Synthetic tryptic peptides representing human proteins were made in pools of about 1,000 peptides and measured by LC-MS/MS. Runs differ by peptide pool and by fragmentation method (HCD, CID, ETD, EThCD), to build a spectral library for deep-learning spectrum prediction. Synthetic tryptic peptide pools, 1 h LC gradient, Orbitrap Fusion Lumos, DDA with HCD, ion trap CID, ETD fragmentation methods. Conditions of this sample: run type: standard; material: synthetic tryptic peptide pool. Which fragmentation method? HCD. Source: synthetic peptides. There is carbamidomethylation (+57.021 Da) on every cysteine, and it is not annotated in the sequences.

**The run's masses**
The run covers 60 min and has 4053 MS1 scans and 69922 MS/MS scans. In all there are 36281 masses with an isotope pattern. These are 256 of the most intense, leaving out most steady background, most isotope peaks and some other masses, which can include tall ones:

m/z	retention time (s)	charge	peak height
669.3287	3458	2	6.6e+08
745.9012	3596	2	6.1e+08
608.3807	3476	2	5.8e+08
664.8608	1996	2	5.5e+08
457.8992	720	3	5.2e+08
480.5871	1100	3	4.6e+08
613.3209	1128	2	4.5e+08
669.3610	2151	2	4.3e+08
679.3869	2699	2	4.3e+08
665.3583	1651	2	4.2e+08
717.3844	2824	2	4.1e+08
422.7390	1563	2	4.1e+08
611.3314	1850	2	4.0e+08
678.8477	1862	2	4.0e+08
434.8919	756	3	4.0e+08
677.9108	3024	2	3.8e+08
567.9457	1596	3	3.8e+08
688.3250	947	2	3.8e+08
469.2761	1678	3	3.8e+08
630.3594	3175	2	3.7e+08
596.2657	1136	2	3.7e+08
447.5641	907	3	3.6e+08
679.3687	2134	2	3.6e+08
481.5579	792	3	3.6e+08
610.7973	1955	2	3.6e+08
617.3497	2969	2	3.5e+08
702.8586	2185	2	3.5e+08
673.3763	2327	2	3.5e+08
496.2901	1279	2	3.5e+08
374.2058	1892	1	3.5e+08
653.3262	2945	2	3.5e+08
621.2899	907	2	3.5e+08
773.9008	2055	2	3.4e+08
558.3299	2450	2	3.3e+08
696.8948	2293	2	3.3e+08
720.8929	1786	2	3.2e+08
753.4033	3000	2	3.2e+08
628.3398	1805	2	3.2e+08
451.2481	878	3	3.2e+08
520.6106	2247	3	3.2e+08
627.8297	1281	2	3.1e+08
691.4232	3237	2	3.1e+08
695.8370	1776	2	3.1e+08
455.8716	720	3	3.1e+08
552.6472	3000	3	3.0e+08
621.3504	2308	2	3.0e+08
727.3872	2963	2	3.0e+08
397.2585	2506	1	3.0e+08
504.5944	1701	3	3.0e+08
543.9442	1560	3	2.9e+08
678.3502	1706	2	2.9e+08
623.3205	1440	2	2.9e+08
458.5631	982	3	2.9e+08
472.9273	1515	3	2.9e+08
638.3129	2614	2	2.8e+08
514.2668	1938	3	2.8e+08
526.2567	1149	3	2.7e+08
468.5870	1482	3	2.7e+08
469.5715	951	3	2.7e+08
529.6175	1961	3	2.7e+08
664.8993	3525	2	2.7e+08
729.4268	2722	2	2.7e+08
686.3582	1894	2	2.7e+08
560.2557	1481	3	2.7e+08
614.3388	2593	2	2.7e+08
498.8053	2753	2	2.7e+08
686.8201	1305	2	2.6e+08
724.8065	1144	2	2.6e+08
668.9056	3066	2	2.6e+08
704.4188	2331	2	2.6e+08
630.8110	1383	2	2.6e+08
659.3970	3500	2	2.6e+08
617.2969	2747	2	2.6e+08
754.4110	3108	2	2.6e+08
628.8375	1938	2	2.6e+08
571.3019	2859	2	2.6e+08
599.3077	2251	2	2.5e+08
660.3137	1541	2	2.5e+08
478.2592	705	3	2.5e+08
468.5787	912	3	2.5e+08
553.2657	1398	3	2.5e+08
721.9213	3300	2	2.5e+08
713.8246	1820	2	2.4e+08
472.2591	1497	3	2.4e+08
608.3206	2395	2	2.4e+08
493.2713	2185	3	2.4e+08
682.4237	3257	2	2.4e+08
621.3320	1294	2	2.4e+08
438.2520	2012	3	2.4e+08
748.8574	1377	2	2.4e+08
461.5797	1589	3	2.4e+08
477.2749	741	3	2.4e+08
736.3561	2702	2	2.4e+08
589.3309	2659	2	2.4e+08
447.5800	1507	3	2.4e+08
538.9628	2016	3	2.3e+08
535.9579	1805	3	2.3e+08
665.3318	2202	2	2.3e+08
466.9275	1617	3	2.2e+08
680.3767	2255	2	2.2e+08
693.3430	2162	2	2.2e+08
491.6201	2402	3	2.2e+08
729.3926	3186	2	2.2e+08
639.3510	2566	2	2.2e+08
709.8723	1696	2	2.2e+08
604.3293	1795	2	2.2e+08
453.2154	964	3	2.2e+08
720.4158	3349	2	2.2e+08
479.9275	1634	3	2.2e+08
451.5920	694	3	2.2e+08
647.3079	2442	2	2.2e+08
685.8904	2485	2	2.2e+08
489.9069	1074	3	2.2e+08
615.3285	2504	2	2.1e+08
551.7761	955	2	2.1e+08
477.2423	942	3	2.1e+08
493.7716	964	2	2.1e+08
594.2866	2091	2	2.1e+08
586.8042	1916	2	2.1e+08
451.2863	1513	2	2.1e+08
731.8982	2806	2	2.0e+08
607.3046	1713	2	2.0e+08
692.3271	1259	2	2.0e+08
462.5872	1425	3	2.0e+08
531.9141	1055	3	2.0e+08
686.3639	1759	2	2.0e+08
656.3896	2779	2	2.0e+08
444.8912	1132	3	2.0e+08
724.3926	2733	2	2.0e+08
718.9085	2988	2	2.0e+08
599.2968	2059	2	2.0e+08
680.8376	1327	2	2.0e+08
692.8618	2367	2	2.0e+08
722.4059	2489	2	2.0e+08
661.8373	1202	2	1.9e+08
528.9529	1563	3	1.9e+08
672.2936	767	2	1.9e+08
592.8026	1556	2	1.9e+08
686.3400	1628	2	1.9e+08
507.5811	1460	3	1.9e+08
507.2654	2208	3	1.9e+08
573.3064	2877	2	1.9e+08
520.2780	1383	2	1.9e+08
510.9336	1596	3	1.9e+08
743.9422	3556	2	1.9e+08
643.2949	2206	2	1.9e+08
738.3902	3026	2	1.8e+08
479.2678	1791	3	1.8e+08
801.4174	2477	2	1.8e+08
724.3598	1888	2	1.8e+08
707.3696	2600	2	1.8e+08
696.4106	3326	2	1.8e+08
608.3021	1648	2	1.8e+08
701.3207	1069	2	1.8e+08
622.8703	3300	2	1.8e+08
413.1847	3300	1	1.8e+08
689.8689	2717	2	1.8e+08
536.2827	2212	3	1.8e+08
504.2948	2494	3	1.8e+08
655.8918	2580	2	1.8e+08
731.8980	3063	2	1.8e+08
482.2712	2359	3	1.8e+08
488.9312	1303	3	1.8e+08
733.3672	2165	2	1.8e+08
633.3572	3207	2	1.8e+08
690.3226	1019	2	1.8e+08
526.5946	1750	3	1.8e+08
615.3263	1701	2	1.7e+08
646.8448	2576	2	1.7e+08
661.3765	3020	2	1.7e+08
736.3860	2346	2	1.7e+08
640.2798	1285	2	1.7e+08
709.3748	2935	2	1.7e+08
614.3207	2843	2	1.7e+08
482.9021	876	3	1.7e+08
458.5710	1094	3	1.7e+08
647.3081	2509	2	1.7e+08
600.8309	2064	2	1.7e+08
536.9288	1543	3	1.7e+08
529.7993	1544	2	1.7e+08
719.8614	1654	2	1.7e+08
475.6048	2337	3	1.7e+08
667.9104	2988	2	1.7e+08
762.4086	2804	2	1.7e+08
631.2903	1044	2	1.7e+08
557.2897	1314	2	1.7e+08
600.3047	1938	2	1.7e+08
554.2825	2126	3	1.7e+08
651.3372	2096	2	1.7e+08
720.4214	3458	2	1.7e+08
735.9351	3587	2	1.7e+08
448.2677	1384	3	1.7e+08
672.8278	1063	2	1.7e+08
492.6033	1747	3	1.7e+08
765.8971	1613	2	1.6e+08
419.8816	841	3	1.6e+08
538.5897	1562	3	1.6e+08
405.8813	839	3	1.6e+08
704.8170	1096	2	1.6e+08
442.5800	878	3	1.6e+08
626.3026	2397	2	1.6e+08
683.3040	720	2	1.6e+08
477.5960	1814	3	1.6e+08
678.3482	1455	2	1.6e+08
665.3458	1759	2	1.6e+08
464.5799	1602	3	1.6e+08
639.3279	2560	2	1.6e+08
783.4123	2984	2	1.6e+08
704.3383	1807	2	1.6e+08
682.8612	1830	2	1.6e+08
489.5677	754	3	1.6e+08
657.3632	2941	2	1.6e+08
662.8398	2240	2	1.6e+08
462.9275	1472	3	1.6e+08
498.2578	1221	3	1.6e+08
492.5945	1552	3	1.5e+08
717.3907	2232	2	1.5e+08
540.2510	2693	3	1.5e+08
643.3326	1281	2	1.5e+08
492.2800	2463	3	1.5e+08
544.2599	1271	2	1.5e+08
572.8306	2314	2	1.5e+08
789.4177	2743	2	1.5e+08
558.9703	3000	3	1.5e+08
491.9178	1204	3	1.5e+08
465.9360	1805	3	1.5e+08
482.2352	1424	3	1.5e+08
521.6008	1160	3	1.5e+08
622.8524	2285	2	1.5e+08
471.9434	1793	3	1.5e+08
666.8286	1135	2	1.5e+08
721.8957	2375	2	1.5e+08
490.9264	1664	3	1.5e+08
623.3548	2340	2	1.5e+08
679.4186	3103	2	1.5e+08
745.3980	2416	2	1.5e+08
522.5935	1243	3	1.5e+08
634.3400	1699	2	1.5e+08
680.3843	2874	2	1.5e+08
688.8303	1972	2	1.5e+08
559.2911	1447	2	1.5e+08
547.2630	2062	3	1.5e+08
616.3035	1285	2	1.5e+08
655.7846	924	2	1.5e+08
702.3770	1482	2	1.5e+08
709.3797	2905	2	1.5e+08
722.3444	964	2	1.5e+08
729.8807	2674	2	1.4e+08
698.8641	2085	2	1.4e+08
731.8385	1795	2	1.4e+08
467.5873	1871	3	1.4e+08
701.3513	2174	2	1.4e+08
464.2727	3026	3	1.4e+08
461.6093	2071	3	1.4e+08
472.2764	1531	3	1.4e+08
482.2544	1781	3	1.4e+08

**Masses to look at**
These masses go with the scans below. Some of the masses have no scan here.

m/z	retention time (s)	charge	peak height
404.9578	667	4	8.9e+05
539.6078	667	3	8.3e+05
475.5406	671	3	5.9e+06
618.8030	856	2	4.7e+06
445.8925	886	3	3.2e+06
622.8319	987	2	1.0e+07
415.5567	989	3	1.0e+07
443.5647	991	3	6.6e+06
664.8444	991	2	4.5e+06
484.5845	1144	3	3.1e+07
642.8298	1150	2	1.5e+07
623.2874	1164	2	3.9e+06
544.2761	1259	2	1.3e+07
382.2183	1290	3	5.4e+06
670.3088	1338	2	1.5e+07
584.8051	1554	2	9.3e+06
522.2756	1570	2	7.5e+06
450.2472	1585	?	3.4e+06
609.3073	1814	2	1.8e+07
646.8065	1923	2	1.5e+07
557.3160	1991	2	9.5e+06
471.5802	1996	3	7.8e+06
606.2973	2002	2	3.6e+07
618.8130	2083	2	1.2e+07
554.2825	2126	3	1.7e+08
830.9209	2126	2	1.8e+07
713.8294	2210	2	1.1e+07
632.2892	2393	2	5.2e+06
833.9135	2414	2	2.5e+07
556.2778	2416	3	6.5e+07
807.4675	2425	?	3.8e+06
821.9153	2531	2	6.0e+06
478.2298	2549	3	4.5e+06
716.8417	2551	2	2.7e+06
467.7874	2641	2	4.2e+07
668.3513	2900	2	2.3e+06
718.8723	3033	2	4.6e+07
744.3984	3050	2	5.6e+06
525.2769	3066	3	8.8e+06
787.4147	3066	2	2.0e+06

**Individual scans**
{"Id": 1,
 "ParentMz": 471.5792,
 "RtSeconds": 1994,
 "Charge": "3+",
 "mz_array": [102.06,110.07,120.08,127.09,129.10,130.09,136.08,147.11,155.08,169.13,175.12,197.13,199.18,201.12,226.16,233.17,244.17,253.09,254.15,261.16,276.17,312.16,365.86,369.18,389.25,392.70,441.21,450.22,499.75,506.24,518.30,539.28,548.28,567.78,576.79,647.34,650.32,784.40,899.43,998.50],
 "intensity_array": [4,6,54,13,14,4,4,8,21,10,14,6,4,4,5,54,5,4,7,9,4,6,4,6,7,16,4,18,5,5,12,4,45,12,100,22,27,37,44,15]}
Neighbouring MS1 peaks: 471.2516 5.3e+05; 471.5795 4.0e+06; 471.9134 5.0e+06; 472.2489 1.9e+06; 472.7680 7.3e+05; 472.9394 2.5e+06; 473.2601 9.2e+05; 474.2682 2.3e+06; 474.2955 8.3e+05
Best candidate: LFGPVDHEELTR
Confidence: almost certain
Fragment matches: 102.06 [immonium E]; 110.07 [immonium H]; 120.08 [immonium F]; 127.09 [int(GP-CO)]; 155.08 [int(GP)]; 169.13 [int(PV-CO)]; 175.12 [y1]; 197.13 [int(PV)]; 233.17 [a2]; 253.09 [int(DH)]; 254.15 [int(GPV)]; 261.16 [b2]; 276.17 [y2]; 312.16 [int(PVD)]; 365.86 [y9^3+]; 369.18 [int(GPVD)]; 389.25 [y3]; 392.70 [y6^2+]; 441.21 [y7-H2O^2+]; 450.22 [y7^2+]; 499.75 [y8^2+]; 518.30 [y4]; 539.28 [y9-H2O^2+]; 548.28 [y9^2+]; 567.78 [y10-H2O^2+]; 576.79 [y10^2+]; 647.34 [y5]; 650.32 [y11^2+]; 784.40 [y6]; 899.43 [y7]; 998.50 [y8]

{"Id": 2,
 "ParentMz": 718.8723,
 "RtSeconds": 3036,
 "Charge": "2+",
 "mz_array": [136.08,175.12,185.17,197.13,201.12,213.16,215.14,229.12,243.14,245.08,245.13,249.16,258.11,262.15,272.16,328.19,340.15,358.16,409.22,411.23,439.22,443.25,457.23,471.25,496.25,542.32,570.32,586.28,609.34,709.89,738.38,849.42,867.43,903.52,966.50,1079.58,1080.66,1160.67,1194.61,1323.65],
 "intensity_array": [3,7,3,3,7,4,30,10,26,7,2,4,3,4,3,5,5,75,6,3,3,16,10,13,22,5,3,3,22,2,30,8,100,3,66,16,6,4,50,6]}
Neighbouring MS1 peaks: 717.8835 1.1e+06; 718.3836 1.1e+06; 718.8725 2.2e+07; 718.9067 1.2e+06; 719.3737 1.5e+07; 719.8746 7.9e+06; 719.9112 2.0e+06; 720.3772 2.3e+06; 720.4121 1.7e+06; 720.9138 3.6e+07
Best candidate: LEDLVEELSFSR
Confidence: almost certain
Fragment matches: 175.12 [y1]; 185.17 [int(LV-CO)]; 201.12 [int(LS)]; 213.16 [int(LV)]; 215.14 [a2]; 229.12 [int(DL)]; 243.14 [b2]; 245.08 [int(ED)]; 245.13 [y2-NH3]; 262.15 [y2]; 328.19 [int(DLV)]; 340.15 [b3-H2O]; 358.16 [b3]; 409.22 [y3]; 443.25 [a4]; 457.23 [int(EDLV)]; 471.25 [b4]; 496.25 [y4]; 542.32 [a5]; 570.32 [b5]; 609.34 [y5]; 738.38 [y6]; 849.42 [y7-H2O]; 867.43 [y7]; 966.50 [y8]; 1079.58 [y9]; 1194.61 [y10]; 1323.65 [y11]

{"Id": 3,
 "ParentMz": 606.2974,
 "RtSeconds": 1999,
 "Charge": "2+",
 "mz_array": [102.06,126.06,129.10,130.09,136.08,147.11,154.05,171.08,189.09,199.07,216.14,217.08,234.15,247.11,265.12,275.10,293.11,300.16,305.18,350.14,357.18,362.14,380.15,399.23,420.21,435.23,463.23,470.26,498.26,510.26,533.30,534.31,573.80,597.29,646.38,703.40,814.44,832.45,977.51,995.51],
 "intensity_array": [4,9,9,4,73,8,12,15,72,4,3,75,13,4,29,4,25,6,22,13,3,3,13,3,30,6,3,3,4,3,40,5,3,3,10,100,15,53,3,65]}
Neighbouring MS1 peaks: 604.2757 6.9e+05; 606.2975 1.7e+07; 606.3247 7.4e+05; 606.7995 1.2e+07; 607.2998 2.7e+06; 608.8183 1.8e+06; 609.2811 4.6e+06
Best candidate: SEYEGILDASK
Confidence: almost certain
Fragment matches: 102.06 [immonium E]; 129.10 [y1-H2O]; 130.09 [y1-NH3]; 136.08 [immonium Y]; 147.11 [y1]; 189.09 [a2]; 199.07 [b2-H2O]; 216.14 [y2-H2O]; 217.08 [b2]; 234.15 [y2]; 265.12 [int(EY-CO)]; 275.10 [int(EY-H2O)]; 293.11 [int(EY)]; 300.16 [int(EGI)]; 305.18 [y3]; 350.14 [int(YEG)]; 362.14 [b3-H2O]; 380.15 [b3]; 399.23 [int(GILD)]; 420.21 [y4]; 463.23 [int(YEGI)]; 498.26 [y9^2+]; 533.30 [y5]; 534.31 [y5 M+1]; 597.29 [precursor-H2O^2+]; 646.38 [y6]; 703.40 [y7]; 814.44 [y8-H2O]; 832.45 [y8]; 977.51 [y9-H2O]; 995.51 [y9]

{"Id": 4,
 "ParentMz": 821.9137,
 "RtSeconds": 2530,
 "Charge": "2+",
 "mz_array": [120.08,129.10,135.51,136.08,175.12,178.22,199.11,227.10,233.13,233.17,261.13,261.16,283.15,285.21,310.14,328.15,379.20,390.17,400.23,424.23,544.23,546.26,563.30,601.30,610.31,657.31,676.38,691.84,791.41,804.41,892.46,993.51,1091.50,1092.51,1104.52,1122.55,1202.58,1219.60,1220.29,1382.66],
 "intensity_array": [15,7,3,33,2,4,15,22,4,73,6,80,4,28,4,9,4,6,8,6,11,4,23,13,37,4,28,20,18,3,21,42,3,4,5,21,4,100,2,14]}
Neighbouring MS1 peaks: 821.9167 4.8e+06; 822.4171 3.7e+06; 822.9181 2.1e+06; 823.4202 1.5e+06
Best candidate: none found

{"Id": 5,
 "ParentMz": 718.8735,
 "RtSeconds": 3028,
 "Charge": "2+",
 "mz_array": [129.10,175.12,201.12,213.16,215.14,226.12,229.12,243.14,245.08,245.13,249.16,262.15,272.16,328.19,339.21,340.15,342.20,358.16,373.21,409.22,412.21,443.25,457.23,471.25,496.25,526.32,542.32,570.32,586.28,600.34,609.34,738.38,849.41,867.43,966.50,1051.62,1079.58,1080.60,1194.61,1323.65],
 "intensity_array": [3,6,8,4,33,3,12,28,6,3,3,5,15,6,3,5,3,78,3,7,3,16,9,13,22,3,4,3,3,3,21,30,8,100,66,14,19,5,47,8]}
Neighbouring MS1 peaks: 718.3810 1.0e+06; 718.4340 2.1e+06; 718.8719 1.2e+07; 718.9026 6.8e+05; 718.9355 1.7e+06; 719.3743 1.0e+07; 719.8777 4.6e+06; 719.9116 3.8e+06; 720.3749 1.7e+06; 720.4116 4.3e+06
Same precursor as scan 2 and at about the same time. Recurring here: scan 2's y4, y5, y6, y7, y8, y9, y10 and y11.
Best candidate: LEDLVEELSFSR
Confidence: almost certain
Fragment matches: 175.12 [y1]; 201.12 [int(LS)]; 213.16 [int(LV)]; 215.14 [a2]; 229.12 [int(DL)]; 243.14 [b2]; 245.08 [int(ED)]; 245.13 [y2-NH3]; 262.15 [y2]; 328.19 [int(DLV)]; 340.15 [b3-H2O]; 342.20 [int(LVE)]; 358.16 [b3]; 409.22 [y3]; 443.25 [a4]; 457.23 [int(EDLV)]; 471.25 [b4]; 496.25 [y4]; 542.32 [a5]; 570.32 [b5]; 609.34 [y5]; 738.38 [y6]; 849.41 [y7-H2O]; 867.43 [y7]; 966.50 [y8]; 1079.58 [y9]; 1080.60 [y9 M+1]; 1194.61 [y10]; 1323.65 [y11]

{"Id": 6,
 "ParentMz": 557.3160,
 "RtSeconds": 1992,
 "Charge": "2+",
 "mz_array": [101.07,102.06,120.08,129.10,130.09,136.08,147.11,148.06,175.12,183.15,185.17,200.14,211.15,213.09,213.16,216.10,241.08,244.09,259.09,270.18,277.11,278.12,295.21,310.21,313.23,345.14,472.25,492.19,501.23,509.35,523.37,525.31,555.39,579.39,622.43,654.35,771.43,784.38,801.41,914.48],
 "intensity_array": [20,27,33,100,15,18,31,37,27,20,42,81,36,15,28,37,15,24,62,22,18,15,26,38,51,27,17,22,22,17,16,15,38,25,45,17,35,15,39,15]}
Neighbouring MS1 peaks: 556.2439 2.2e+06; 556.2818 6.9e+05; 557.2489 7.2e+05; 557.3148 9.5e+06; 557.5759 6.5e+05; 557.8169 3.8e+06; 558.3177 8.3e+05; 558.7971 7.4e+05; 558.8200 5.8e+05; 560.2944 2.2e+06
Best candidate: AKIPLVTNEE
Confidence: almost certain
Fragment matches: 102.06 [immonium E]; 148.06 [y1]; 200.14 [b2]; 259.09 [y2-H2O]; 277.11 [y2]; 295.21 [b3-H2O]; 310.21 [int(PLV)]; 313.23 [b3]; 345.14 [int(TNE)]; 492.19 [y4]; 523.37 [b5]; 525.31 [int(PLVTN)]; 622.43 [b6]; 654.35 [int(PLVTNE)]; 784.38 [y7-NH3]; 801.41 [y7]; 914.48 [y8]

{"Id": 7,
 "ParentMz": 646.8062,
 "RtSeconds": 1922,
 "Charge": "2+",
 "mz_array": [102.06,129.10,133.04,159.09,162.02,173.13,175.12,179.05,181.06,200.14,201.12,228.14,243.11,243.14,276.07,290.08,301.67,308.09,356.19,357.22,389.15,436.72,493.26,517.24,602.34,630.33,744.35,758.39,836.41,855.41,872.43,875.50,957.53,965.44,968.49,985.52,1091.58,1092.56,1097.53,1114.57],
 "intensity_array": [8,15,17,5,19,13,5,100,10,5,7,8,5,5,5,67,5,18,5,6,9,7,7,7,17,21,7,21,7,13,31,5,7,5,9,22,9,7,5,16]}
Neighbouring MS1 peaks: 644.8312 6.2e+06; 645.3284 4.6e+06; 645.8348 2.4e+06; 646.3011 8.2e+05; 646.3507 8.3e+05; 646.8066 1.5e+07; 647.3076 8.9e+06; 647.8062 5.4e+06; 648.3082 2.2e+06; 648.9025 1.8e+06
Best candidate: KLDCIQNLEC
Confidence: almost certain
Fragment matches: 102.06 [immonium E]; 133.04 [immonium C(cam)]; 179.05 [y1]; 200.14 [int(NL-CO)]; 228.14 [int(NL)]; 243.11 [int(QN)]; 243.14 [int(LE)]; 276.07 [int(DC)]; 290.08 [y2-H2O]; 308.09 [y2]; 356.19 [int(IQN)]; 389.15 [int(LDC)]; 436.72 [b7^2+]; 493.26 [b8^2+]; 517.24 [b4]; 602.34 [a5]; 630.33 [b5]; 758.39 [b6]; 855.41 [b7-NH3]; 872.43 [b7]; 957.53 [a8]; 968.49 [b8-NH3]; 985.52 [b8]; 1097.53 [b9-NH3]; 1114.57 [b9]

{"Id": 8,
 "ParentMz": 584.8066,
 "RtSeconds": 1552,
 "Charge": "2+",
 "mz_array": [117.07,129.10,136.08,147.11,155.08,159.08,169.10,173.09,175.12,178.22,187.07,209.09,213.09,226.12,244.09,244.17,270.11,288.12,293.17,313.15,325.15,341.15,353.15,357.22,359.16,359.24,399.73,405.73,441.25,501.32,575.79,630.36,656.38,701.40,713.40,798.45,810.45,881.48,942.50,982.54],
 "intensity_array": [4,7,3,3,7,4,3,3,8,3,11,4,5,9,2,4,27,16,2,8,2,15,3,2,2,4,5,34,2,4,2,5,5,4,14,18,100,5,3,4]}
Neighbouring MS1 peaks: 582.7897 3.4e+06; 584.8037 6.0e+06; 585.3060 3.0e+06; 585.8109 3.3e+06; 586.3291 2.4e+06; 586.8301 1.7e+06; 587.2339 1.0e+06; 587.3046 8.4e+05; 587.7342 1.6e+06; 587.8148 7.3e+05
Best candidate: EPGSPAEAAALR
Confidence: almost certain
Fragment matches: 175.12 [y1]; 209.09 [b2-H2O]; 353.15 [b4-H2O]; 359.24 [y3]; 399.73 [y8^2+]; 501.32 [y5]; 575.79 [precursor-H2O^2+]; 630.36 [y6]; 701.40 [y7]; 798.45 [y8]; 942.50 [y10]

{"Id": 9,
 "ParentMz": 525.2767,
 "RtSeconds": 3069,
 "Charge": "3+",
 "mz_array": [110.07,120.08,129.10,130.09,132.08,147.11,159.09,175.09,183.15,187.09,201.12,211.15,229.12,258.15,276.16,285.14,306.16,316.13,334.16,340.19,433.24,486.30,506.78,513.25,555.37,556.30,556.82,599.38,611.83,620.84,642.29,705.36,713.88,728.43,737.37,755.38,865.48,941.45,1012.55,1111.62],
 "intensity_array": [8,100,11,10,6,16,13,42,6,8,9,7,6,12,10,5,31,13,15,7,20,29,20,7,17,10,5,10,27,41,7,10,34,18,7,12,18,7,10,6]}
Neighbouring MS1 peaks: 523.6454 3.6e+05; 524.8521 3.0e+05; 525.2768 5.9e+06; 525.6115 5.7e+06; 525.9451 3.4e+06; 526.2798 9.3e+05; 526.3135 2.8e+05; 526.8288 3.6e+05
Best candidate: FWEVFHELPLEK
Confidence: almost certain
Fragment matches: 110.07 [immonium H]; 120.08 [immonium F]; 129.10 [y1-H2O]; 130.09 [y1-NH3]; 147.11 [y1]; 159.09 [immonium W]; 183.15 [int(LP-CO)]; 201.12 [int(EV-CO)]; 211.15 [int(LP)]; 229.12 [int(EV)]; 258.15 [y2-H2O]; 276.16 [y2]; 285.14 [int(FH)]; 306.16 [a2]; 316.13 [int(WE)]; 334.16 [b2]; 340.19 [int(ELP)]; 433.24 [y7^2+]; 486.30 [y4]; 506.78 [y8^2+]; 513.25 [int(EVFH)]; 599.38 [y5]; 611.83 [y10-H2O^2+]; 620.84 [y10^2+]; 713.88 [y11^2+]; 728.43 [y6]; 865.48 [y7]; 1012.55 [y8]; 1111.62 [y9]

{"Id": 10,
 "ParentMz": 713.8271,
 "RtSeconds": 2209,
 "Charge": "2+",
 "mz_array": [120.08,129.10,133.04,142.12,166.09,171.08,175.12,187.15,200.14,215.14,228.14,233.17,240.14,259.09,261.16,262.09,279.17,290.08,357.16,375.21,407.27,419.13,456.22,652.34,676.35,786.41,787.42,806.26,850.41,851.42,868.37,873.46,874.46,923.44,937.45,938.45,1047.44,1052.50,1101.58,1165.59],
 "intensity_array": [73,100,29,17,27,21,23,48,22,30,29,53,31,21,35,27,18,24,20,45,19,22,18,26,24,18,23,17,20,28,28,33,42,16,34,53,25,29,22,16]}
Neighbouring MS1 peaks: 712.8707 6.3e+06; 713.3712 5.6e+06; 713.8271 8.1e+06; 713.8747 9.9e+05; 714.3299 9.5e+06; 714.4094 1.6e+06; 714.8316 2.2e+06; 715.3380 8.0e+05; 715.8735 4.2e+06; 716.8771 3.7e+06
Best candidate: LTCEEEEEKIF
Confidence: highly likely
Fragment matches: 120.08 [immonium F]; 133.04 [immonium C(cam)]; 166.09 [y1]; 187.15 [a2]; 215.14 [b2]; 261.16 [y2-H2O]; 279.17 [y2]; 357.16 [b3-H2O]; 407.27 [y3]; 419.13 [int(CEE)]; 923.44 [y7]

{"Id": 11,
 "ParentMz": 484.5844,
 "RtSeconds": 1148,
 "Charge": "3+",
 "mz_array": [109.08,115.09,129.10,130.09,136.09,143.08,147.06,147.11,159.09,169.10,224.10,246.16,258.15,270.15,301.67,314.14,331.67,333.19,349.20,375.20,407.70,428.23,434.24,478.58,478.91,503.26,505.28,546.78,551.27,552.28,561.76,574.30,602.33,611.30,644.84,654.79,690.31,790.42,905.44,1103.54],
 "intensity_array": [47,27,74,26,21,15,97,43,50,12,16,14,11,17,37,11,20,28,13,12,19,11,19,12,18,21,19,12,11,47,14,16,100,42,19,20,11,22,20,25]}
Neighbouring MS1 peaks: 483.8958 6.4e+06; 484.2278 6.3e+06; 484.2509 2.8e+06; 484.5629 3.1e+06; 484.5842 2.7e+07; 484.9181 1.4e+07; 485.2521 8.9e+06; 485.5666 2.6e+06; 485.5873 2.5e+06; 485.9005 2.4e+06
Best candidate: (+26)-HGKPTDSTPATWK
Confidence: highly likely
Fragment matches: 129.10 [y1-H2O]; 130.09 [y1-NH3]; 136.09 [a1]; 147.11 [y1]; 159.09 [immonium W]; 169.10 [int(PA)]; 270.15 [int(TPA)]; 301.67 [y5^2+]; 314.14 [int(PTD)]; 331.67 [b6^2+]; 333.19 [y2]; 349.20 [b3]; 434.24 [y3]; 478.58 [precursor-H2O^3+]; 478.91 [precursor-H2O^3+ M+1]; 505.28 [y4]; 551.27 [b11-H2O^2+]; 552.28 [y10^2+]; 602.33 [y5]; 644.84 [y12^2+]; 790.42 [y7]; 905.44 [y8]; 1103.54 [y10]

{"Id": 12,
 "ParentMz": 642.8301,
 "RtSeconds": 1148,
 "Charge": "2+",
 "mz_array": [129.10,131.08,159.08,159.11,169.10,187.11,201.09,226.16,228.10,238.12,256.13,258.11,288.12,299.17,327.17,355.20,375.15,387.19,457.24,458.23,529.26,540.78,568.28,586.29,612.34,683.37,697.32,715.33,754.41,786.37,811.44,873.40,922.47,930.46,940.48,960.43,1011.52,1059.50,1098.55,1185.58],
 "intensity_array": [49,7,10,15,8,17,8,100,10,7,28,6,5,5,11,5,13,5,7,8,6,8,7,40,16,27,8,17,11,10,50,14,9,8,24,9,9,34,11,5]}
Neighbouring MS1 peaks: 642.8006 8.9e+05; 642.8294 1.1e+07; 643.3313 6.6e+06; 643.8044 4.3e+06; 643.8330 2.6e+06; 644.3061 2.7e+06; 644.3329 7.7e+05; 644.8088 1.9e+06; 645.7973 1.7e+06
Best candidate: none found

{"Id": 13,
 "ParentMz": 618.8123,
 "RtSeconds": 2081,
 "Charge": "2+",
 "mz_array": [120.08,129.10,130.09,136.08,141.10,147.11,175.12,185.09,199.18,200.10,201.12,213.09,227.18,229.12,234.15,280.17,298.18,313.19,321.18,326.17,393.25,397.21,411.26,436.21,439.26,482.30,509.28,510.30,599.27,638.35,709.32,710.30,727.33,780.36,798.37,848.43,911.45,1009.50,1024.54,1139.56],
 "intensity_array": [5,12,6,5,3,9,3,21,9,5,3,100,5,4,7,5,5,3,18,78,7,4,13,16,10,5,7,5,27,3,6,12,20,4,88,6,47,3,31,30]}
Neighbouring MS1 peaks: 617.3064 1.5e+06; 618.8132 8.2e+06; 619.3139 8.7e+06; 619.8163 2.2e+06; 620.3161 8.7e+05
Best candidate: PDLLAQYDSSK
Confidence: almost certain
Fragment matches: 129.10 [y1-H2O]; 130.09 [y1-NH3]; 136.08 [immonium Y]; 147.11 [y1]; 185.09 [a2]; 199.18 [int(LL-CO)]; 200.10 [int(AQ)]; 201.12 [int(DL-CO)]; 213.09 [b2]; 227.18 [int(LL)]; 229.12 [int(DL)]; 234.15 [y2]; 298.18 [a3]; 313.19 [int(LAQ)]; 321.18 [y3]; 326.17 [b3]; 411.26 [a4]; 436.21 [y4]; 439.26 [b4]; 482.30 [a5]; 510.30 [b5]; 599.27 [y5]; 638.35 [b6]; 709.32 [y6-H2O]; 710.30 [y6-NH3]; 727.33 [y6]; 780.36 [y7-H2O]; 798.37 [y7]; 911.45 [y8]; 1024.54 [y9]; 1139.56 [y10]

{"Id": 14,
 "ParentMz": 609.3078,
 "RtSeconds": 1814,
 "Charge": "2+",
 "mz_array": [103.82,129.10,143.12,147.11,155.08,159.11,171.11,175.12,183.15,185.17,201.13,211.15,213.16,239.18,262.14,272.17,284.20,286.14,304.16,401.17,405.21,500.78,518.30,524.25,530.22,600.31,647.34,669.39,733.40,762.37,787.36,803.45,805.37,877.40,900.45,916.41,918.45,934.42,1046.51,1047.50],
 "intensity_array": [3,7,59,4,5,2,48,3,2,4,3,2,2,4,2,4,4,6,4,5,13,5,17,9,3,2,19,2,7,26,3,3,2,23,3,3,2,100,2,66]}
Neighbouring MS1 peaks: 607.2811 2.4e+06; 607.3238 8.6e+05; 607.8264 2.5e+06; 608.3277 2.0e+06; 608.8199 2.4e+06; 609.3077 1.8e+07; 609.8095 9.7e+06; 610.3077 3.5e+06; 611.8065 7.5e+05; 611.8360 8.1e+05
Best candidate: AVLGDDEITRE
Confidence: almost certain
Fragment matches: 143.12 [a2]; 171.11 [b2]; 185.17 [int(VL-CO)]; 213.16 [int(VL)]; 284.20 [b3]; 286.14 [int(LGD)]; 304.16 [y2]; 401.17 [int(LGDD)]; 405.21 [y3]; 518.30 [y4]; 524.25 [y9^2+]; 647.34 [y5]; 762.37 [y6]; 877.40 [y7]; 916.41 [y8-H2O]; 934.42 [y8]; 1047.50 [y9]

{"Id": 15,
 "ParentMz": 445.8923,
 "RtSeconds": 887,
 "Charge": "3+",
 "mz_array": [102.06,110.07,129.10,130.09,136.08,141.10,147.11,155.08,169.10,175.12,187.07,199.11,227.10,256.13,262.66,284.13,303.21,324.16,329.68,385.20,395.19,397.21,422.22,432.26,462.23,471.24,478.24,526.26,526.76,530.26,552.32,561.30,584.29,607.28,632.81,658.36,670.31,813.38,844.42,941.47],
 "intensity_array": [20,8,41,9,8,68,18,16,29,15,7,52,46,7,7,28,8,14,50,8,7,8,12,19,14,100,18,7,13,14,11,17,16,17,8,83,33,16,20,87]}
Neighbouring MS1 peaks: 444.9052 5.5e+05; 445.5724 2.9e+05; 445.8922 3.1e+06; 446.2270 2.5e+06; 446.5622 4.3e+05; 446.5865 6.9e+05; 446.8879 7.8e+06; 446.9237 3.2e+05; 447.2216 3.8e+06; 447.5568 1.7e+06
Best candidate: APPEPGEPEERK
Confidence: almost certain
Fragment matches: 102.06 [immonium E]; 129.10 [y1-H2O]; 130.09 [y1-NH3]; 141.10 [a2]; 147.11 [y1]; 155.08 [int(PG)]; 169.10 [b2]; 187.07 [int(GE)]; 199.11 [int(PE-CO)]; 227.10 [int(PE)]; 284.13 [int(EPG)]; 303.21 [y2]; 324.16 [int(PPE)]; 329.68 [y5^2+]; 385.20 [y6-H2O^2+]; 395.19 [b4]; 422.22 [y11^3+]; 432.26 [y3]; 462.23 [y8-H2O^2+]; 471.24 [y8^2+]; 478.24 [int(PPEPG)]; 526.76 [y9-H2O^2+]; 561.30 [y4]; 584.29 [y10^2+]; 607.28 [int(PPEPGE)]; 632.81 [y11^2+]; 658.36 [y5]; 844.42 [y7]; 941.47 [y8]

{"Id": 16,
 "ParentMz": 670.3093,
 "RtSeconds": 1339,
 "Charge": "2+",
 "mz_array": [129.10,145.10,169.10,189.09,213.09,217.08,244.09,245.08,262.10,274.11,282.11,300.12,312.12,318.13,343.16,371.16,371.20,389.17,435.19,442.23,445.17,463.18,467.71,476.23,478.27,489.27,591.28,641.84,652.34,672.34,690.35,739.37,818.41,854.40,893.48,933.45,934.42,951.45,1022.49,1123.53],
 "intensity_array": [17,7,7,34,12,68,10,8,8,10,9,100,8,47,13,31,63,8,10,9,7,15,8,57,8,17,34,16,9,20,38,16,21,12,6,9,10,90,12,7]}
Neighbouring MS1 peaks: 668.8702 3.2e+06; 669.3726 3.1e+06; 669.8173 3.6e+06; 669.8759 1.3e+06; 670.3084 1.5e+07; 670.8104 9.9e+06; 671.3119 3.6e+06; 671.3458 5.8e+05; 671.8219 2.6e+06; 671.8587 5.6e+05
Best candidate: SETAPDSYKVQD
Confidence: almost certain
Fragment matches: 169.10 [int(AP)]; 189.09 [a2]; 213.09 [int(PD)]; 217.08 [b2]; 244.09 [y2-H2O]; 245.08 [y2-NH3]; 262.10 [y2]; 300.12 [b3-H2O]; 318.13 [b3]; 343.16 [y3-H2O]; 371.16 [b4-H2O]; 389.17 [b4]; 463.18 [int(PDSY)]; 467.71 [y8-NH3^2+]; 476.23 [y8^2+]; 478.27 [int(SYKV)]; 489.27 [y4]; 591.28 [int(PDSYK)]; 652.34 [y5]; 690.35 [int(PDSYKV)]; 739.37 [y6]; 854.40 [y7]; 934.42 [y8-NH3]; 951.45 [y8]; 1022.49 [y9]; 1123.53 [y10]

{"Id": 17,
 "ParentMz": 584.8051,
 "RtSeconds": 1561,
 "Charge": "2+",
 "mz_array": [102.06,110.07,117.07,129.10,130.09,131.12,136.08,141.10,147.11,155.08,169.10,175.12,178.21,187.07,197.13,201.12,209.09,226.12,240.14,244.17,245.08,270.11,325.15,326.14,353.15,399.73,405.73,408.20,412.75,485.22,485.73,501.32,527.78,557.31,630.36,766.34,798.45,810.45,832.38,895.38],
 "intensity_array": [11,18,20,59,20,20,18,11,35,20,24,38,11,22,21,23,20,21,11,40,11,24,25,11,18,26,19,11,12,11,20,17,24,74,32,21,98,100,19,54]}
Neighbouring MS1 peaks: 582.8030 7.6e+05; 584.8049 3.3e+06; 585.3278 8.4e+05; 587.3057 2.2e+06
The same precursor as scan 8 and at about the same time. Shared peaks include that scan's y1, y5, y6, y8 and y8^2+.
Best candidate: EPGSPAEAAALR
Confidence: highly likely
Fragment matches: 102.06 [a1]; 175.12 [y1]; 209.09 [b2-H2O]; 353.15 [b4-H2O]; 399.73 [y8^2+]; 501.32 [y5]; 630.36 [y6]; 798.45 [y8]

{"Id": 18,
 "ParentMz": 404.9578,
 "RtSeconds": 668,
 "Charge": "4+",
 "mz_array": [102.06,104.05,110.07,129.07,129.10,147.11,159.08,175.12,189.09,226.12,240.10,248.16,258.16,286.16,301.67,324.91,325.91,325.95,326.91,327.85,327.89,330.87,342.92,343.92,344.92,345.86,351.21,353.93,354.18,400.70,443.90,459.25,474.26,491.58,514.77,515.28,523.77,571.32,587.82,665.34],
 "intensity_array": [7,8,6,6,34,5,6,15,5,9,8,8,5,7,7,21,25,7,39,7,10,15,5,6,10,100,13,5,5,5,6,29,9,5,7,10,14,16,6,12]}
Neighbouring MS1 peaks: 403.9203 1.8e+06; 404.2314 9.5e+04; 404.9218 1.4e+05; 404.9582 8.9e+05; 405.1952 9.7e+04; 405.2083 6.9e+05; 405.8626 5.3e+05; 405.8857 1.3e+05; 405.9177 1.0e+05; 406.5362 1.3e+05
Best candidate: QQADKESEVSPSRR
Confidence: almost certain
Fragment matches: 102.06 [immonium E]; 175.12 [y1]; 240.10 [b2-NH3]; 258.16 [y4^2+]; 301.67 [y5^2+]; 351.21 [y6^2+]; 400.70 [precursor-NH3^4+]; 459.25 [y8^2+]; 514.77 [y9-H2O^2+]; 523.77 [y9^2+]; 587.82 [y10^2+]

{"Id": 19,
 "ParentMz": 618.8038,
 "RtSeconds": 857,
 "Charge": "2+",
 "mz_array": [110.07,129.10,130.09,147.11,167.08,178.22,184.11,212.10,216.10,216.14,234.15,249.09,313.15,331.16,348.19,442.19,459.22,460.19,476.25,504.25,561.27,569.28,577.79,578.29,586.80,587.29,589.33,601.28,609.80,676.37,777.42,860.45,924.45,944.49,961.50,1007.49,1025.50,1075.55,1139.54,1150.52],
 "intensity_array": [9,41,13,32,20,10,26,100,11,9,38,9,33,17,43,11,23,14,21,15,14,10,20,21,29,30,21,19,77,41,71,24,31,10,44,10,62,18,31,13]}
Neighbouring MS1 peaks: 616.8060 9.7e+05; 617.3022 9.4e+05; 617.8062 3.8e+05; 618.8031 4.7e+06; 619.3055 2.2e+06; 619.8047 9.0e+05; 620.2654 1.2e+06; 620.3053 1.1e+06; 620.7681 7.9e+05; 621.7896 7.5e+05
Best candidate: PNTM(ox)TSLQNSK
Confidence: almost certain
Fragment matches: 129.10 [y1-H2O]; 130.09 [y1-NH3]; 147.11 [y1]; 184.11 [a2]; 212.10 [b2]; 216.10 [int(NT)]; 216.14 [y2-H2O]; 234.15 [y2]; 249.09 [int(TM(ox))]; 313.15 [b3]; 331.16 [y3-NH3]; 348.19 [y3]; 459.22 [y4-NH3]; 460.19 [b4]; 476.25 [y4]; 504.25 [y9-H2O^2+]; 561.27 [y10-H2O^2+]; 586.80 [precursor-CH4SO^2+]; 589.33 [y5]; 609.80 [precursor-H2O^2+]; 676.37 [y6]; 777.42 [y7]; 860.45 [y8-CH4SO]; 924.45 [y8]; 961.50 [y9-CH4SO]; 1007.49 [y9-H2O]; 1025.50 [y9]; 1075.55 [y10-CH4SO]; 1139.54 [y10]

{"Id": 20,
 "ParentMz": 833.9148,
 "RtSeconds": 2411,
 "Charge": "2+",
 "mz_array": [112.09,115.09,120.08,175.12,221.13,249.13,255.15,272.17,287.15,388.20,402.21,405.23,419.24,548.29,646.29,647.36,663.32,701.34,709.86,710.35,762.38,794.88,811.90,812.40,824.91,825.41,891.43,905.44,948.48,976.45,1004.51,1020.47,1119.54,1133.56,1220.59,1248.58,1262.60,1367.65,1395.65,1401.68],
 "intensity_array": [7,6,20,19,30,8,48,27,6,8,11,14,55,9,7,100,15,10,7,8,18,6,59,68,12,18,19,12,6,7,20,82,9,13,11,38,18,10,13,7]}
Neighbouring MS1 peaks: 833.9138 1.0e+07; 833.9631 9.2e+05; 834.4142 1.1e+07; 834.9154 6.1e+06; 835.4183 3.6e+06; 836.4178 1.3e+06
Best candidate: TFREEIEDVEFPR
Confidence: almost certain
Fragment matches: 112.09 [immonium R-NH3]; 120.08 [immonium F]; 175.12 [y1]; 221.13 [a2]; 249.13 [b2]; 255.15 [y2-NH3]; 272.17 [y2]; 388.20 [b3-NH3]; 402.21 [y3-NH3]; 405.23 [b3]; 419.24 [y3]; 548.29 [y4]; 646.29 [b5-NH3]; 647.36 [y5]; 663.32 [b5]; 701.34 [y11-NH3^2+]; 709.86 [y11^2+]; 710.35 [y11^2+ M+1]; 762.38 [y6]; 824.91 [precursor-H2O^2+]; 825.41 [precursor-NH3^2+]; 891.43 [y7]; 905.44 [b7]; 1004.51 [y8]; 1020.47 [b8]; 1119.54 [b9]; 1133.56 [y9]; 1220.59 [a10]; 1248.58 [b10]; 1262.60 [y10]; 1367.65 [a11]; 1395.65 [b11]; 1401.68 [y11-NH3]

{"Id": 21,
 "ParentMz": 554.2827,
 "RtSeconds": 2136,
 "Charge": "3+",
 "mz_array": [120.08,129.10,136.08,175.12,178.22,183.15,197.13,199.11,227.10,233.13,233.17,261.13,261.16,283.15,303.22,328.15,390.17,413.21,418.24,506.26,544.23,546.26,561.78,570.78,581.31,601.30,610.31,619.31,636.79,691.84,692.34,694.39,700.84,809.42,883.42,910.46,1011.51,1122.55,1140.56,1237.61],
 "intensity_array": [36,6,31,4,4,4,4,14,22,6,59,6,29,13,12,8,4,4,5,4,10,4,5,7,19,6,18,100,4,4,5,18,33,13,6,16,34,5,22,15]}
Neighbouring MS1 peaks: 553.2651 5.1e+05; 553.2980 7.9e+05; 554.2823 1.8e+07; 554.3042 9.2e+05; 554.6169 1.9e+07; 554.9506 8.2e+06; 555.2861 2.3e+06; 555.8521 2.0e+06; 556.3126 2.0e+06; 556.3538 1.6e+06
Best candidate: IFYPETTDIYDRK
Confidence: almost certain
Fragment matches: 120.08 [immonium F]; 129.10 [y1-H2O]; 136.08 [immonium Y]; 199.11 [int(PE-CO)]; 227.10 [int(PE)]; 233.13 [int(YP-CO)]; 233.17 [a2]; 261.13 [int(YP)]; 261.16 [b2]; 303.22 [y2]; 328.15 [int(PET)]; 390.17 [int(YPE)]; 413.21 [y10^3+]; 418.24 [y3]; 506.26 [y8^2+]; 544.23 [int(PETTD)]; 561.78 [y9-H2O^2+]; 570.78 [y9^2+]; 581.31 [y4]; 610.31 [y10-H2O^2+]; 619.31 [y10^2+]; 691.84 [y11-H2O^2+]; 692.34 [y11-H2O^2+ M+1]; 694.39 [y5]; 700.84 [y11^2+]; 809.42 [y6]; 910.46 [y7]; 1011.51 [y8]; 1122.55 [y9-H2O]; 1140.56 [y9]; 1237.61 [y10]

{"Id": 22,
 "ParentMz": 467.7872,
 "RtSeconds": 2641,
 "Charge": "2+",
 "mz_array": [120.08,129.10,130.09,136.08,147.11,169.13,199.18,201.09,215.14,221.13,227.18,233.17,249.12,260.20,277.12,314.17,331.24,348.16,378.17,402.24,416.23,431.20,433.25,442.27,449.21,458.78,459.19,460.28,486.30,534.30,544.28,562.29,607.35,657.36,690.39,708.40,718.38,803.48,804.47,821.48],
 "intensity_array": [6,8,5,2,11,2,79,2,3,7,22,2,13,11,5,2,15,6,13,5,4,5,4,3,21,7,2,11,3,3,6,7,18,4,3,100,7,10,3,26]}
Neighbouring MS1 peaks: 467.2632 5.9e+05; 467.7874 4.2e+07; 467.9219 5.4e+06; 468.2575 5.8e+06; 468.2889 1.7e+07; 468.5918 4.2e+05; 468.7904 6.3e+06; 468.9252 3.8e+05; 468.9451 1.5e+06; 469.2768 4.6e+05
Best candidate: LLTFEALK
Confidence: almost certain
Fragment matches: 120.08 [immonium F]; 129.10 [y1-H2O]; 130.09 [y1-NH3]; 147.11 [y1]; 199.18 [a2]; 201.09 [int(EA)]; 215.14 [int(LT)]; 221.13 [int(TF-CO)]; 227.18 [b2]; 249.12 [int(TF)]; 260.20 [y2]; 277.12 [int(FE)]; 314.17 [int(EAL)]; 331.24 [y3]; 348.16 [int(FEA)]; 378.17 [int(TFE)]; 402.24 [y7-H2O^2+]; 442.27 [y4-H2O]; 449.21 [int(TFEA)]; 458.78 [precursor-H2O^2+]; 460.28 [y4]; 607.35 [y5]; 657.36 [b6-H2O]; 690.39 [y6-H2O]; 708.40 [y6]; 821.48 [y7]

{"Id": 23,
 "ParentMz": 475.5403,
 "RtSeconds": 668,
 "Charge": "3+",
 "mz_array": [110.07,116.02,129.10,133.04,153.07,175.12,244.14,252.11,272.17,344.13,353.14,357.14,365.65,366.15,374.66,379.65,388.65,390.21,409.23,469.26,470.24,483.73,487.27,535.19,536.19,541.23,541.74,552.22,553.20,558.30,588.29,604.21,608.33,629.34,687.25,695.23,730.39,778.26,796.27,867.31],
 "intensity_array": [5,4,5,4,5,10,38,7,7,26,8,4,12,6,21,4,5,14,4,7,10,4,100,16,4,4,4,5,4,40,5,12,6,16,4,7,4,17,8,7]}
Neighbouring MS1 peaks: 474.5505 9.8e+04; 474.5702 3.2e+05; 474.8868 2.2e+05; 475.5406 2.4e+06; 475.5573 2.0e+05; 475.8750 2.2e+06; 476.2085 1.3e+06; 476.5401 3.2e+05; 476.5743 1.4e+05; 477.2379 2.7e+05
Best candidate: NHD(-h2o)GECTAAPTNR
Confidence: about even
Other candidates: NHDGE(-h2o)CTAAPTNR - less likely
Too few site-determining ions to place the modification firmly.
Fragment matches for the first candidate: 110.07 [immonium H]; 133.04 [immonium C(cam)]; 175.12 [y1]; 244.14 [y4^2+]; 252.11 [b2]; 390.21 [y3]; 469.26 [y4-H2O]; 470.24 [y4-NH3]; 487.27 [y4]; 535.19 [b5]; 536.19 [b5 M+1]; 558.30 [y5]; 629.34 [y6]; 695.23 [b6]; 730.39 [y7]; 778.26 [b7-H2O]; 796.27 [b7]; 867.31 [b8]

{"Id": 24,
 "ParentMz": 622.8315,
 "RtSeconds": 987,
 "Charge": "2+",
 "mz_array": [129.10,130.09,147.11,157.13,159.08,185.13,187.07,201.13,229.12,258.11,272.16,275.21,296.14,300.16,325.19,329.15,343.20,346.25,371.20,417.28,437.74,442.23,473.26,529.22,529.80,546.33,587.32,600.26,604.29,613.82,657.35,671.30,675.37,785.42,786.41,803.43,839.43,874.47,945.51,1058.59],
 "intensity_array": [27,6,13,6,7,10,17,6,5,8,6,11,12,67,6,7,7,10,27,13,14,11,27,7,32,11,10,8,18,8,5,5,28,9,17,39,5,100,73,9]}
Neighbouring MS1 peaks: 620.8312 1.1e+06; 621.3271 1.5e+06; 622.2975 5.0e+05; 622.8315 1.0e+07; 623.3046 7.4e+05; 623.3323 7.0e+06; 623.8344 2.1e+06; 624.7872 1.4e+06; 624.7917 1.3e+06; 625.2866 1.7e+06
Best candidate: ADLAAQEEAAKK
Confidence: almost certain
Fragment matches: 129.10 [y1-H2O]; 130.09 [y1-NH3]; 147.11 [y1]; 157.13 [int(LA-CO)]; 159.08 [a2]; 185.13 [int(LA)]; 187.07 [b2]; 201.13 [int(DL-CO)]; 229.12 [int(DL)]; 258.11 [int(QE)]; 272.16 [a3]; 275.21 [y2]; 300.16 [b3]; 329.15 [int(AQE)]; 343.20 [a4]; 346.25 [y3]; 371.20 [b4]; 417.28 [y4]; 437.74 [y8^2+]; 442.23 [b5]; 473.26 [y9^2+]; 529.80 [y10^2+]; 546.33 [y5]; 587.32 [y11^2+]; 657.35 [y6-H2O]; 675.37 [y6]; 785.42 [y7-H2O]; 786.41 [y7-NH3]; 803.43 [y7]; 874.47 [y8]; 945.51 [y9]; 1058.59 [y10]

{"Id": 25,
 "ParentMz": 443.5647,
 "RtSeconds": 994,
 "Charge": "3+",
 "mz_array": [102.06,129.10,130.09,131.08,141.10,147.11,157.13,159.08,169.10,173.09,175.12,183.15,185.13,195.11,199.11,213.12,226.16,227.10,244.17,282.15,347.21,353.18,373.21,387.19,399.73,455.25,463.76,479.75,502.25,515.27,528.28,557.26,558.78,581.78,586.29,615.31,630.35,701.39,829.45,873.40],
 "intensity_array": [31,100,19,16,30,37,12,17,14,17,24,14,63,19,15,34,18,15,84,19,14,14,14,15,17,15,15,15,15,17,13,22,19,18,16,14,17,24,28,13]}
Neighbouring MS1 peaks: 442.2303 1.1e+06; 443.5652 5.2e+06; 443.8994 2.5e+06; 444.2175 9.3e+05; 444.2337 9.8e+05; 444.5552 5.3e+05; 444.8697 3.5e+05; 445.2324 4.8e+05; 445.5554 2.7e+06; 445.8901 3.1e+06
Best candidate: (+26)-VSSAEGAAKEEPK
Confidence: highly likely
Fragment matches: 102.06 [immonium E]; 129.10 [y1-H2O]; 130.09 [y1-NH3]; 131.08 [int(SA-CO)]; 147.11 [y1]; 159.08 [int(SA)]; 185.13 [a2]; 195.11 [b2-H2O]; 199.11 [int(EP-CO)]; 213.12 [b2]; 226.16 [y2-H2O]; 227.10 [int(EP)]; 244.17 [y2]; 282.15 [b3-H2O]; 353.18 [b4-H2O]; 373.21 [y3]; 387.19 [int(KEE)]; 479.75 [y9^2+]; 502.25 [y4]; 515.27 [y10^2+]; 557.26 [b6]; 558.78 [y11^2+]; 630.35 [y5]; 701.39 [y6]; 829.45 [y8]

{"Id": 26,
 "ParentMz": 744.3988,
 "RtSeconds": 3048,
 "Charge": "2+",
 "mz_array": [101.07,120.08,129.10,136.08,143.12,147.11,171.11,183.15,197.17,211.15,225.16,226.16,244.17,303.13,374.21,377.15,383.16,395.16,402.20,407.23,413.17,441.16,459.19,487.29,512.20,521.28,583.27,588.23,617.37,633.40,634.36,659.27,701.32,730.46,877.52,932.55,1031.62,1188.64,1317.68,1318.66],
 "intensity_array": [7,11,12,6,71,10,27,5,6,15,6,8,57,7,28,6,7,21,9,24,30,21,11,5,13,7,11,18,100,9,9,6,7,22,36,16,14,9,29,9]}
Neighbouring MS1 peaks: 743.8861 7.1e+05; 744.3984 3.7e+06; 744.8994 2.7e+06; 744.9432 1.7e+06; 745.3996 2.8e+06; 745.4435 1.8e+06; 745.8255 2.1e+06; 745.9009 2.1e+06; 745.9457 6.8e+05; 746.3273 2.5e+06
Best candidate: AVED(-h2o)DVFIPLYPK
Confidence: about even
Other candidates: AVEDD(-h2o)VFIPLYPK - about even
Too few site-determining ions to place the modification firmly.
Fragment matches for the first candidate: 120.08 [immonium F]; 129.10 [y1-H2O]; 136.08 [immonium Y]; 143.12 [a2]; 147.11 [y1]; 171.11 [b2]; 183.15 [int(IP-CO)]; 211.15 [int(IP)]; 226.16 [y2-H2O]; 244.17 [y2]; 374.21 [int(PLY)]; 407.23 [y3]; 441.16 [int(VED(-h2o)D)]; 459.19 [int(D(-h2o)DVF)]; 487.29 [int(IPLY)]; 512.20 [b5]; 617.37 [y5]; 730.46 [y6]; 877.52 [y7]; 1188.64 [y10]; 1317.68 [y11]; 1318.66 [y11 M+1]

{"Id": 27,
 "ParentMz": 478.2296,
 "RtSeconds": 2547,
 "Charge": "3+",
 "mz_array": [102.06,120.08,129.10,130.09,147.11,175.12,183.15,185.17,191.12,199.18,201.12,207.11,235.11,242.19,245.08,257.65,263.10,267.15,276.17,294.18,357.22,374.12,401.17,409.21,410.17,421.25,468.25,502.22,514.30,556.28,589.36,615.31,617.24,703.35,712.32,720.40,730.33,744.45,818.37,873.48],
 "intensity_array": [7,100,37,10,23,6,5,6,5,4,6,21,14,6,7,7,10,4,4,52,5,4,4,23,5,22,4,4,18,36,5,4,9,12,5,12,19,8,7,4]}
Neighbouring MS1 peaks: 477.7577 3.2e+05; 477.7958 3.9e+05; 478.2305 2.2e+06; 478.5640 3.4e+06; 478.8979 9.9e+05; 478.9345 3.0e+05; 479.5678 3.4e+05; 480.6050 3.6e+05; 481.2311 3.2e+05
Best candidate: LKDEEDFFDFK
Confidence: almost certain
Fragment matches: 102.06 [immonium E]; 120.08 [immonium F]; 129.10 [y1-H2O]; 130.09 [y1-NH3]; 147.11 [y1]; 235.11 [int(DF-CO)]; 242.19 [b2]; 245.08 [int(DE)]; 263.10 [int(DF)]; 276.17 [y2-H2O]; 294.18 [y2]; 357.22 [b3]; 374.12 [int(DEE)]; 409.21 [y3]; 410.17 [int(DFF)]; 468.25 [b4-H2O]; 502.22 [int(KDEE)]; 556.28 [y4]; 615.31 [b5]; 703.35 [y5]; 712.32 [b6-H2O]; 730.33 [b6]; 818.37 [y6]

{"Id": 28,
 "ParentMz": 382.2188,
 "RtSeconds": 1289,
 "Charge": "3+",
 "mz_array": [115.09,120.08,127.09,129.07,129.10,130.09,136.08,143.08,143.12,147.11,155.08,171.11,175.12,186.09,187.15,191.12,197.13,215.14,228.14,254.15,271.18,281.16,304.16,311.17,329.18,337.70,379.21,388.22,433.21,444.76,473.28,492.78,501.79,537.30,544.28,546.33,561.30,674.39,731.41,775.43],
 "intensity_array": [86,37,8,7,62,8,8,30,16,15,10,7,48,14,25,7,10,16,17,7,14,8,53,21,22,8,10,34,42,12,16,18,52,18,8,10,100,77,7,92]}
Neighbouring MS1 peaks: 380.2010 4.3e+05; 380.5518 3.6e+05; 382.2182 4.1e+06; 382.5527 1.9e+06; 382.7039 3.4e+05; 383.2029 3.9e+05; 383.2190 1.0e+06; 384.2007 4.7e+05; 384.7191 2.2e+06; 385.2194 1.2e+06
Best candidate: AAGGLTLKEER
Confidence: almost certain
Fragment matches: 115.09 [a2]; 129.07 [int(AG)]; 143.08 [b2]; 143.12 [int(GL-CO)]; 171.11 [int(GL)]; 175.12 [y1]; 186.09 [int(AGG)]; 187.15 [int(LT-CO)]; 197.13 [int(LT-H2O)]; 215.14 [int(LT)]; 228.14 [int(GGL)]; 281.16 [y4^2+]; 304.16 [y2]; 329.18 [y5-NH3^2+]; 337.70 [y5^2+]; 379.21 [y6-H2O^2+]; 388.22 [y6^2+]; 433.21 [y3]; 444.76 [y7^2+]; 473.28 [y8^2+]; 492.78 [y9-H2O^2+]; 501.79 [y9^2+]; 537.30 [y10^2+]; 544.28 [y4-NH3]; 561.30 [y4]; 674.39 [y5]; 775.43 [y6]

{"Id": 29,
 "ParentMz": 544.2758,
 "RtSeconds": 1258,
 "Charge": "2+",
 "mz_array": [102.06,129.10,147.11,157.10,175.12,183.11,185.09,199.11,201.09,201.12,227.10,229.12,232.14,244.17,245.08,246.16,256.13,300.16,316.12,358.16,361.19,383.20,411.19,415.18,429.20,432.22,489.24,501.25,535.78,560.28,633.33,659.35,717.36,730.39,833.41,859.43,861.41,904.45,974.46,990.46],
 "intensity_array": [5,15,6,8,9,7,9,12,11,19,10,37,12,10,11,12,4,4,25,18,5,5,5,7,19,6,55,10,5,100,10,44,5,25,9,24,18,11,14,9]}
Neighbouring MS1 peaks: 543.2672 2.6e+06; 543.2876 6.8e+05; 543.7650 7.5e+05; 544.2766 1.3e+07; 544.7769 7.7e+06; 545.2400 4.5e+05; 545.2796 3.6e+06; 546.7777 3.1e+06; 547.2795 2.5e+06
Best candidate: LDEAVAGAEGR
Confidence: almost certain
Fragment matches: 102.06 [immonium E]; 175.12 [y1]; 201.09 [int(EA)]; 201.12 [a2]; 229.12 [b2]; 232.14 [y2]; 245.08 [int(DE)]; 300.16 [int(EAV)]; 316.12 [int(DEA)]; 358.16 [b3]; 361.19 [y3]; 411.19 [b4-H2O]; 415.18 [int(DEAV)]; 429.20 [b4]; 432.22 [y4]; 489.24 [y5]; 560.28 [y6]; 659.35 [y7]; 730.39 [y8]; 859.43 [y9]; 974.46 [y10]

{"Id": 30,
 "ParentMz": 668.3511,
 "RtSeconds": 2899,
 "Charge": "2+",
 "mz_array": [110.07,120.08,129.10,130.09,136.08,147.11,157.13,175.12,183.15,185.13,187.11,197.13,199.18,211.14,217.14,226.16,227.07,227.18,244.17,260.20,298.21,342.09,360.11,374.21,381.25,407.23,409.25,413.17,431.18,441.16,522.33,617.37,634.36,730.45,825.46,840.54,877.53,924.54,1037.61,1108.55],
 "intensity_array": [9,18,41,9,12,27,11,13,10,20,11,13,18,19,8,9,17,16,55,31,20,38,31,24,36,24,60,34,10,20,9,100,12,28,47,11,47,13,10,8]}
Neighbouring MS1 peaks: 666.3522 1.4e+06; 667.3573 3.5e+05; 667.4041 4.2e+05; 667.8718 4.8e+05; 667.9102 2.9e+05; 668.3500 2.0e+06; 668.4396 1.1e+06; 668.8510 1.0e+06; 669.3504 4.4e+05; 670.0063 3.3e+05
Best candidate: EDDVFIPLYPK
Confidence: almost certain
Fragment matches: 120.08 [immonium F]; 129.10 [y1-H2O]; 130.09 [y1-NH3]; 136.08 [immonium Y]; 147.11 [y1]; 183.15 [int(IP-CO)]; 211.14 [int(IP)]; 226.16 [y2-H2O]; 227.07 [b2-H2O]; 244.17 [y2]; 342.09 [b3-H2O]; 360.11 [b3]; 374.21 [int(PLY)]; 407.23 [y3]; 617.37 [y5]; 730.45 [y6]; 877.53 [y7]

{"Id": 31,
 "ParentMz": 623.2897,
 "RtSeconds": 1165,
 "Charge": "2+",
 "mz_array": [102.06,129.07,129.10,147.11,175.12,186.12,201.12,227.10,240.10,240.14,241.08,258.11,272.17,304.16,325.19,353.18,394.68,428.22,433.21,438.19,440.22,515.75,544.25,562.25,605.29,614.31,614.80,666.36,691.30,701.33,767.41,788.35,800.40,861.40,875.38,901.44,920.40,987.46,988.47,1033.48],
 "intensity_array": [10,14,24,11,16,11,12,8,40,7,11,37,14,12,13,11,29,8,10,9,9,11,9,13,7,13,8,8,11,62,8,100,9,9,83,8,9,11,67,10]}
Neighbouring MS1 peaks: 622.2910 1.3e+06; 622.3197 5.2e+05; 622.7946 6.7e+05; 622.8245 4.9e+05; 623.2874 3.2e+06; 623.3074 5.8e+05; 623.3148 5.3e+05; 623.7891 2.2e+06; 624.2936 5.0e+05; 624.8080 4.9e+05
Best candidate: EQISPEEEER
Confidence: almost certain
Fragment matches: 102.06 [a1]; 175.12 [y1]; 201.12 [int(IS)]; 227.10 [int(PE)]; 240.10 [b2-H2O]; 241.08 [b2-NH3]; 258.11 [b2]; 304.16 [y2]; 353.18 [b3-H2O]; 394.68 [y6^2+]; 433.21 [y3]; 438.19 [y7^2+]; 440.22 [b4-H2O]; 562.25 [y4]; 691.30 [y5]; 788.35 [y6]; 875.38 [y7]; 988.47 [y8]

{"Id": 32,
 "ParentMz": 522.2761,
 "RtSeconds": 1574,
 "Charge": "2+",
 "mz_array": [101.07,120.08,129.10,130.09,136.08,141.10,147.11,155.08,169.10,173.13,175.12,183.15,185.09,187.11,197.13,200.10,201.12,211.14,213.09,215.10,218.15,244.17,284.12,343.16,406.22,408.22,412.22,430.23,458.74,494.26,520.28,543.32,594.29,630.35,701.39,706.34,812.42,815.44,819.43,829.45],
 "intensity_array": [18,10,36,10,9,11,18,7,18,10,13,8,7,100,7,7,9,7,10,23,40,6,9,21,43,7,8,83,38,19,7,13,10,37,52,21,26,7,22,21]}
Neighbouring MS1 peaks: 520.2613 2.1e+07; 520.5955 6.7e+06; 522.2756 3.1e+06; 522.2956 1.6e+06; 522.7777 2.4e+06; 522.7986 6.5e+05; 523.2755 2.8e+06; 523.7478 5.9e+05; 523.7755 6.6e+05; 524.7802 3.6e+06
Best candidate: DVQASLPDAK
Confidence: almost certain
Fragment matches: 101.07 [immonium Q]; 129.10 [y1-H2O]; 130.09 [y1-NH3]; 147.11 [y1]; 183.15 [int(LP-CO)]; 185.09 [int(PD-CO)]; 187.11 [a2]; 200.10 [int(QA)]; 201.12 [y2-NH3]; 211.14 [int(LP)]; 213.09 [int(PD)]; 215.10 [b2]; 218.15 [y2]; 284.12 [int(PDA)]; 343.16 [b3]; 406.22 [y8-H2O^2+]; 412.22 [y4-H2O]; 430.23 [y4]; 543.32 [y5]; 630.35 [y6]; 701.39 [y7]; 812.42 [y8-NH3]; 829.45 [y8]

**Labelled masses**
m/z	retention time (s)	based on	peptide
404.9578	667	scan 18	QQADKESEVSPSRR
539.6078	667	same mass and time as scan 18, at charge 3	QQADKESEVSPSRR
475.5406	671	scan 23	NHD(-h2o)GECTAAPTNR (site uncertain)
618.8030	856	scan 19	PNTM(ox)TSLQNSK
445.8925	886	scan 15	APPEPGEPEERK
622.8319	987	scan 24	ADLAAQEEAAKK
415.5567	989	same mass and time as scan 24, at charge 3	ADLAAQEEAAKK
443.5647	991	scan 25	(+26)-VSSAEGAAKEEPK
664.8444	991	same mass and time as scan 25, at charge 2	(+26)-VSSAEGAAKEEPK
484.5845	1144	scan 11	(+26)-HGKPTDSTPATWK
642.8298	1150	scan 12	not assigned
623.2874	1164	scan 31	EQISPEEEER
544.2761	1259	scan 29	LDEAVAGAEGR
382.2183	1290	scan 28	AAGGLTLKEER
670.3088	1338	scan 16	SETAPDSYKVQD
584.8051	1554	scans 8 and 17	EPGSPAEAAALR
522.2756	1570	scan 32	DVQASLPDAK
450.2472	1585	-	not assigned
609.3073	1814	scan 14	AVLGDDEITRE
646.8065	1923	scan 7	KLDCIQNLEC
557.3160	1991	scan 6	AKIPLVTNEE
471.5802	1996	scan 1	LFGPVDHEELTR
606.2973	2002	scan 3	SEYEGILDASK
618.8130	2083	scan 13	PDLLAQYDSSK
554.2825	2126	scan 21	IFYPETTDIYDRK
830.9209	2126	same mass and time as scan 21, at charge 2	IFYPETTDIYDRK
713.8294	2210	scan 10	LTCEEEEEKIF
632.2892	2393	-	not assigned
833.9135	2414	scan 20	TFREEIEDVEFPR
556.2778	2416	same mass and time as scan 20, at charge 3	TFREEIEDVEFPR
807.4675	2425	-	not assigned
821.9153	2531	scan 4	not assigned
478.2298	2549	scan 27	LKDEEDFFDFK
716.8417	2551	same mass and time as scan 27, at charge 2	LKDEEDFFDFK
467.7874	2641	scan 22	LLTFEALK
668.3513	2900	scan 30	EDDVFIPLYPK
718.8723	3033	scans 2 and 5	LEDLVEELSFSR
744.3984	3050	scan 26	AVED(-h2o)DVFIPLYPK (site uncertain)
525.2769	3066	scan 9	FWEVFHELPLEK
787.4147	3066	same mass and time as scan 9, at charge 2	FWEVFHELPLEK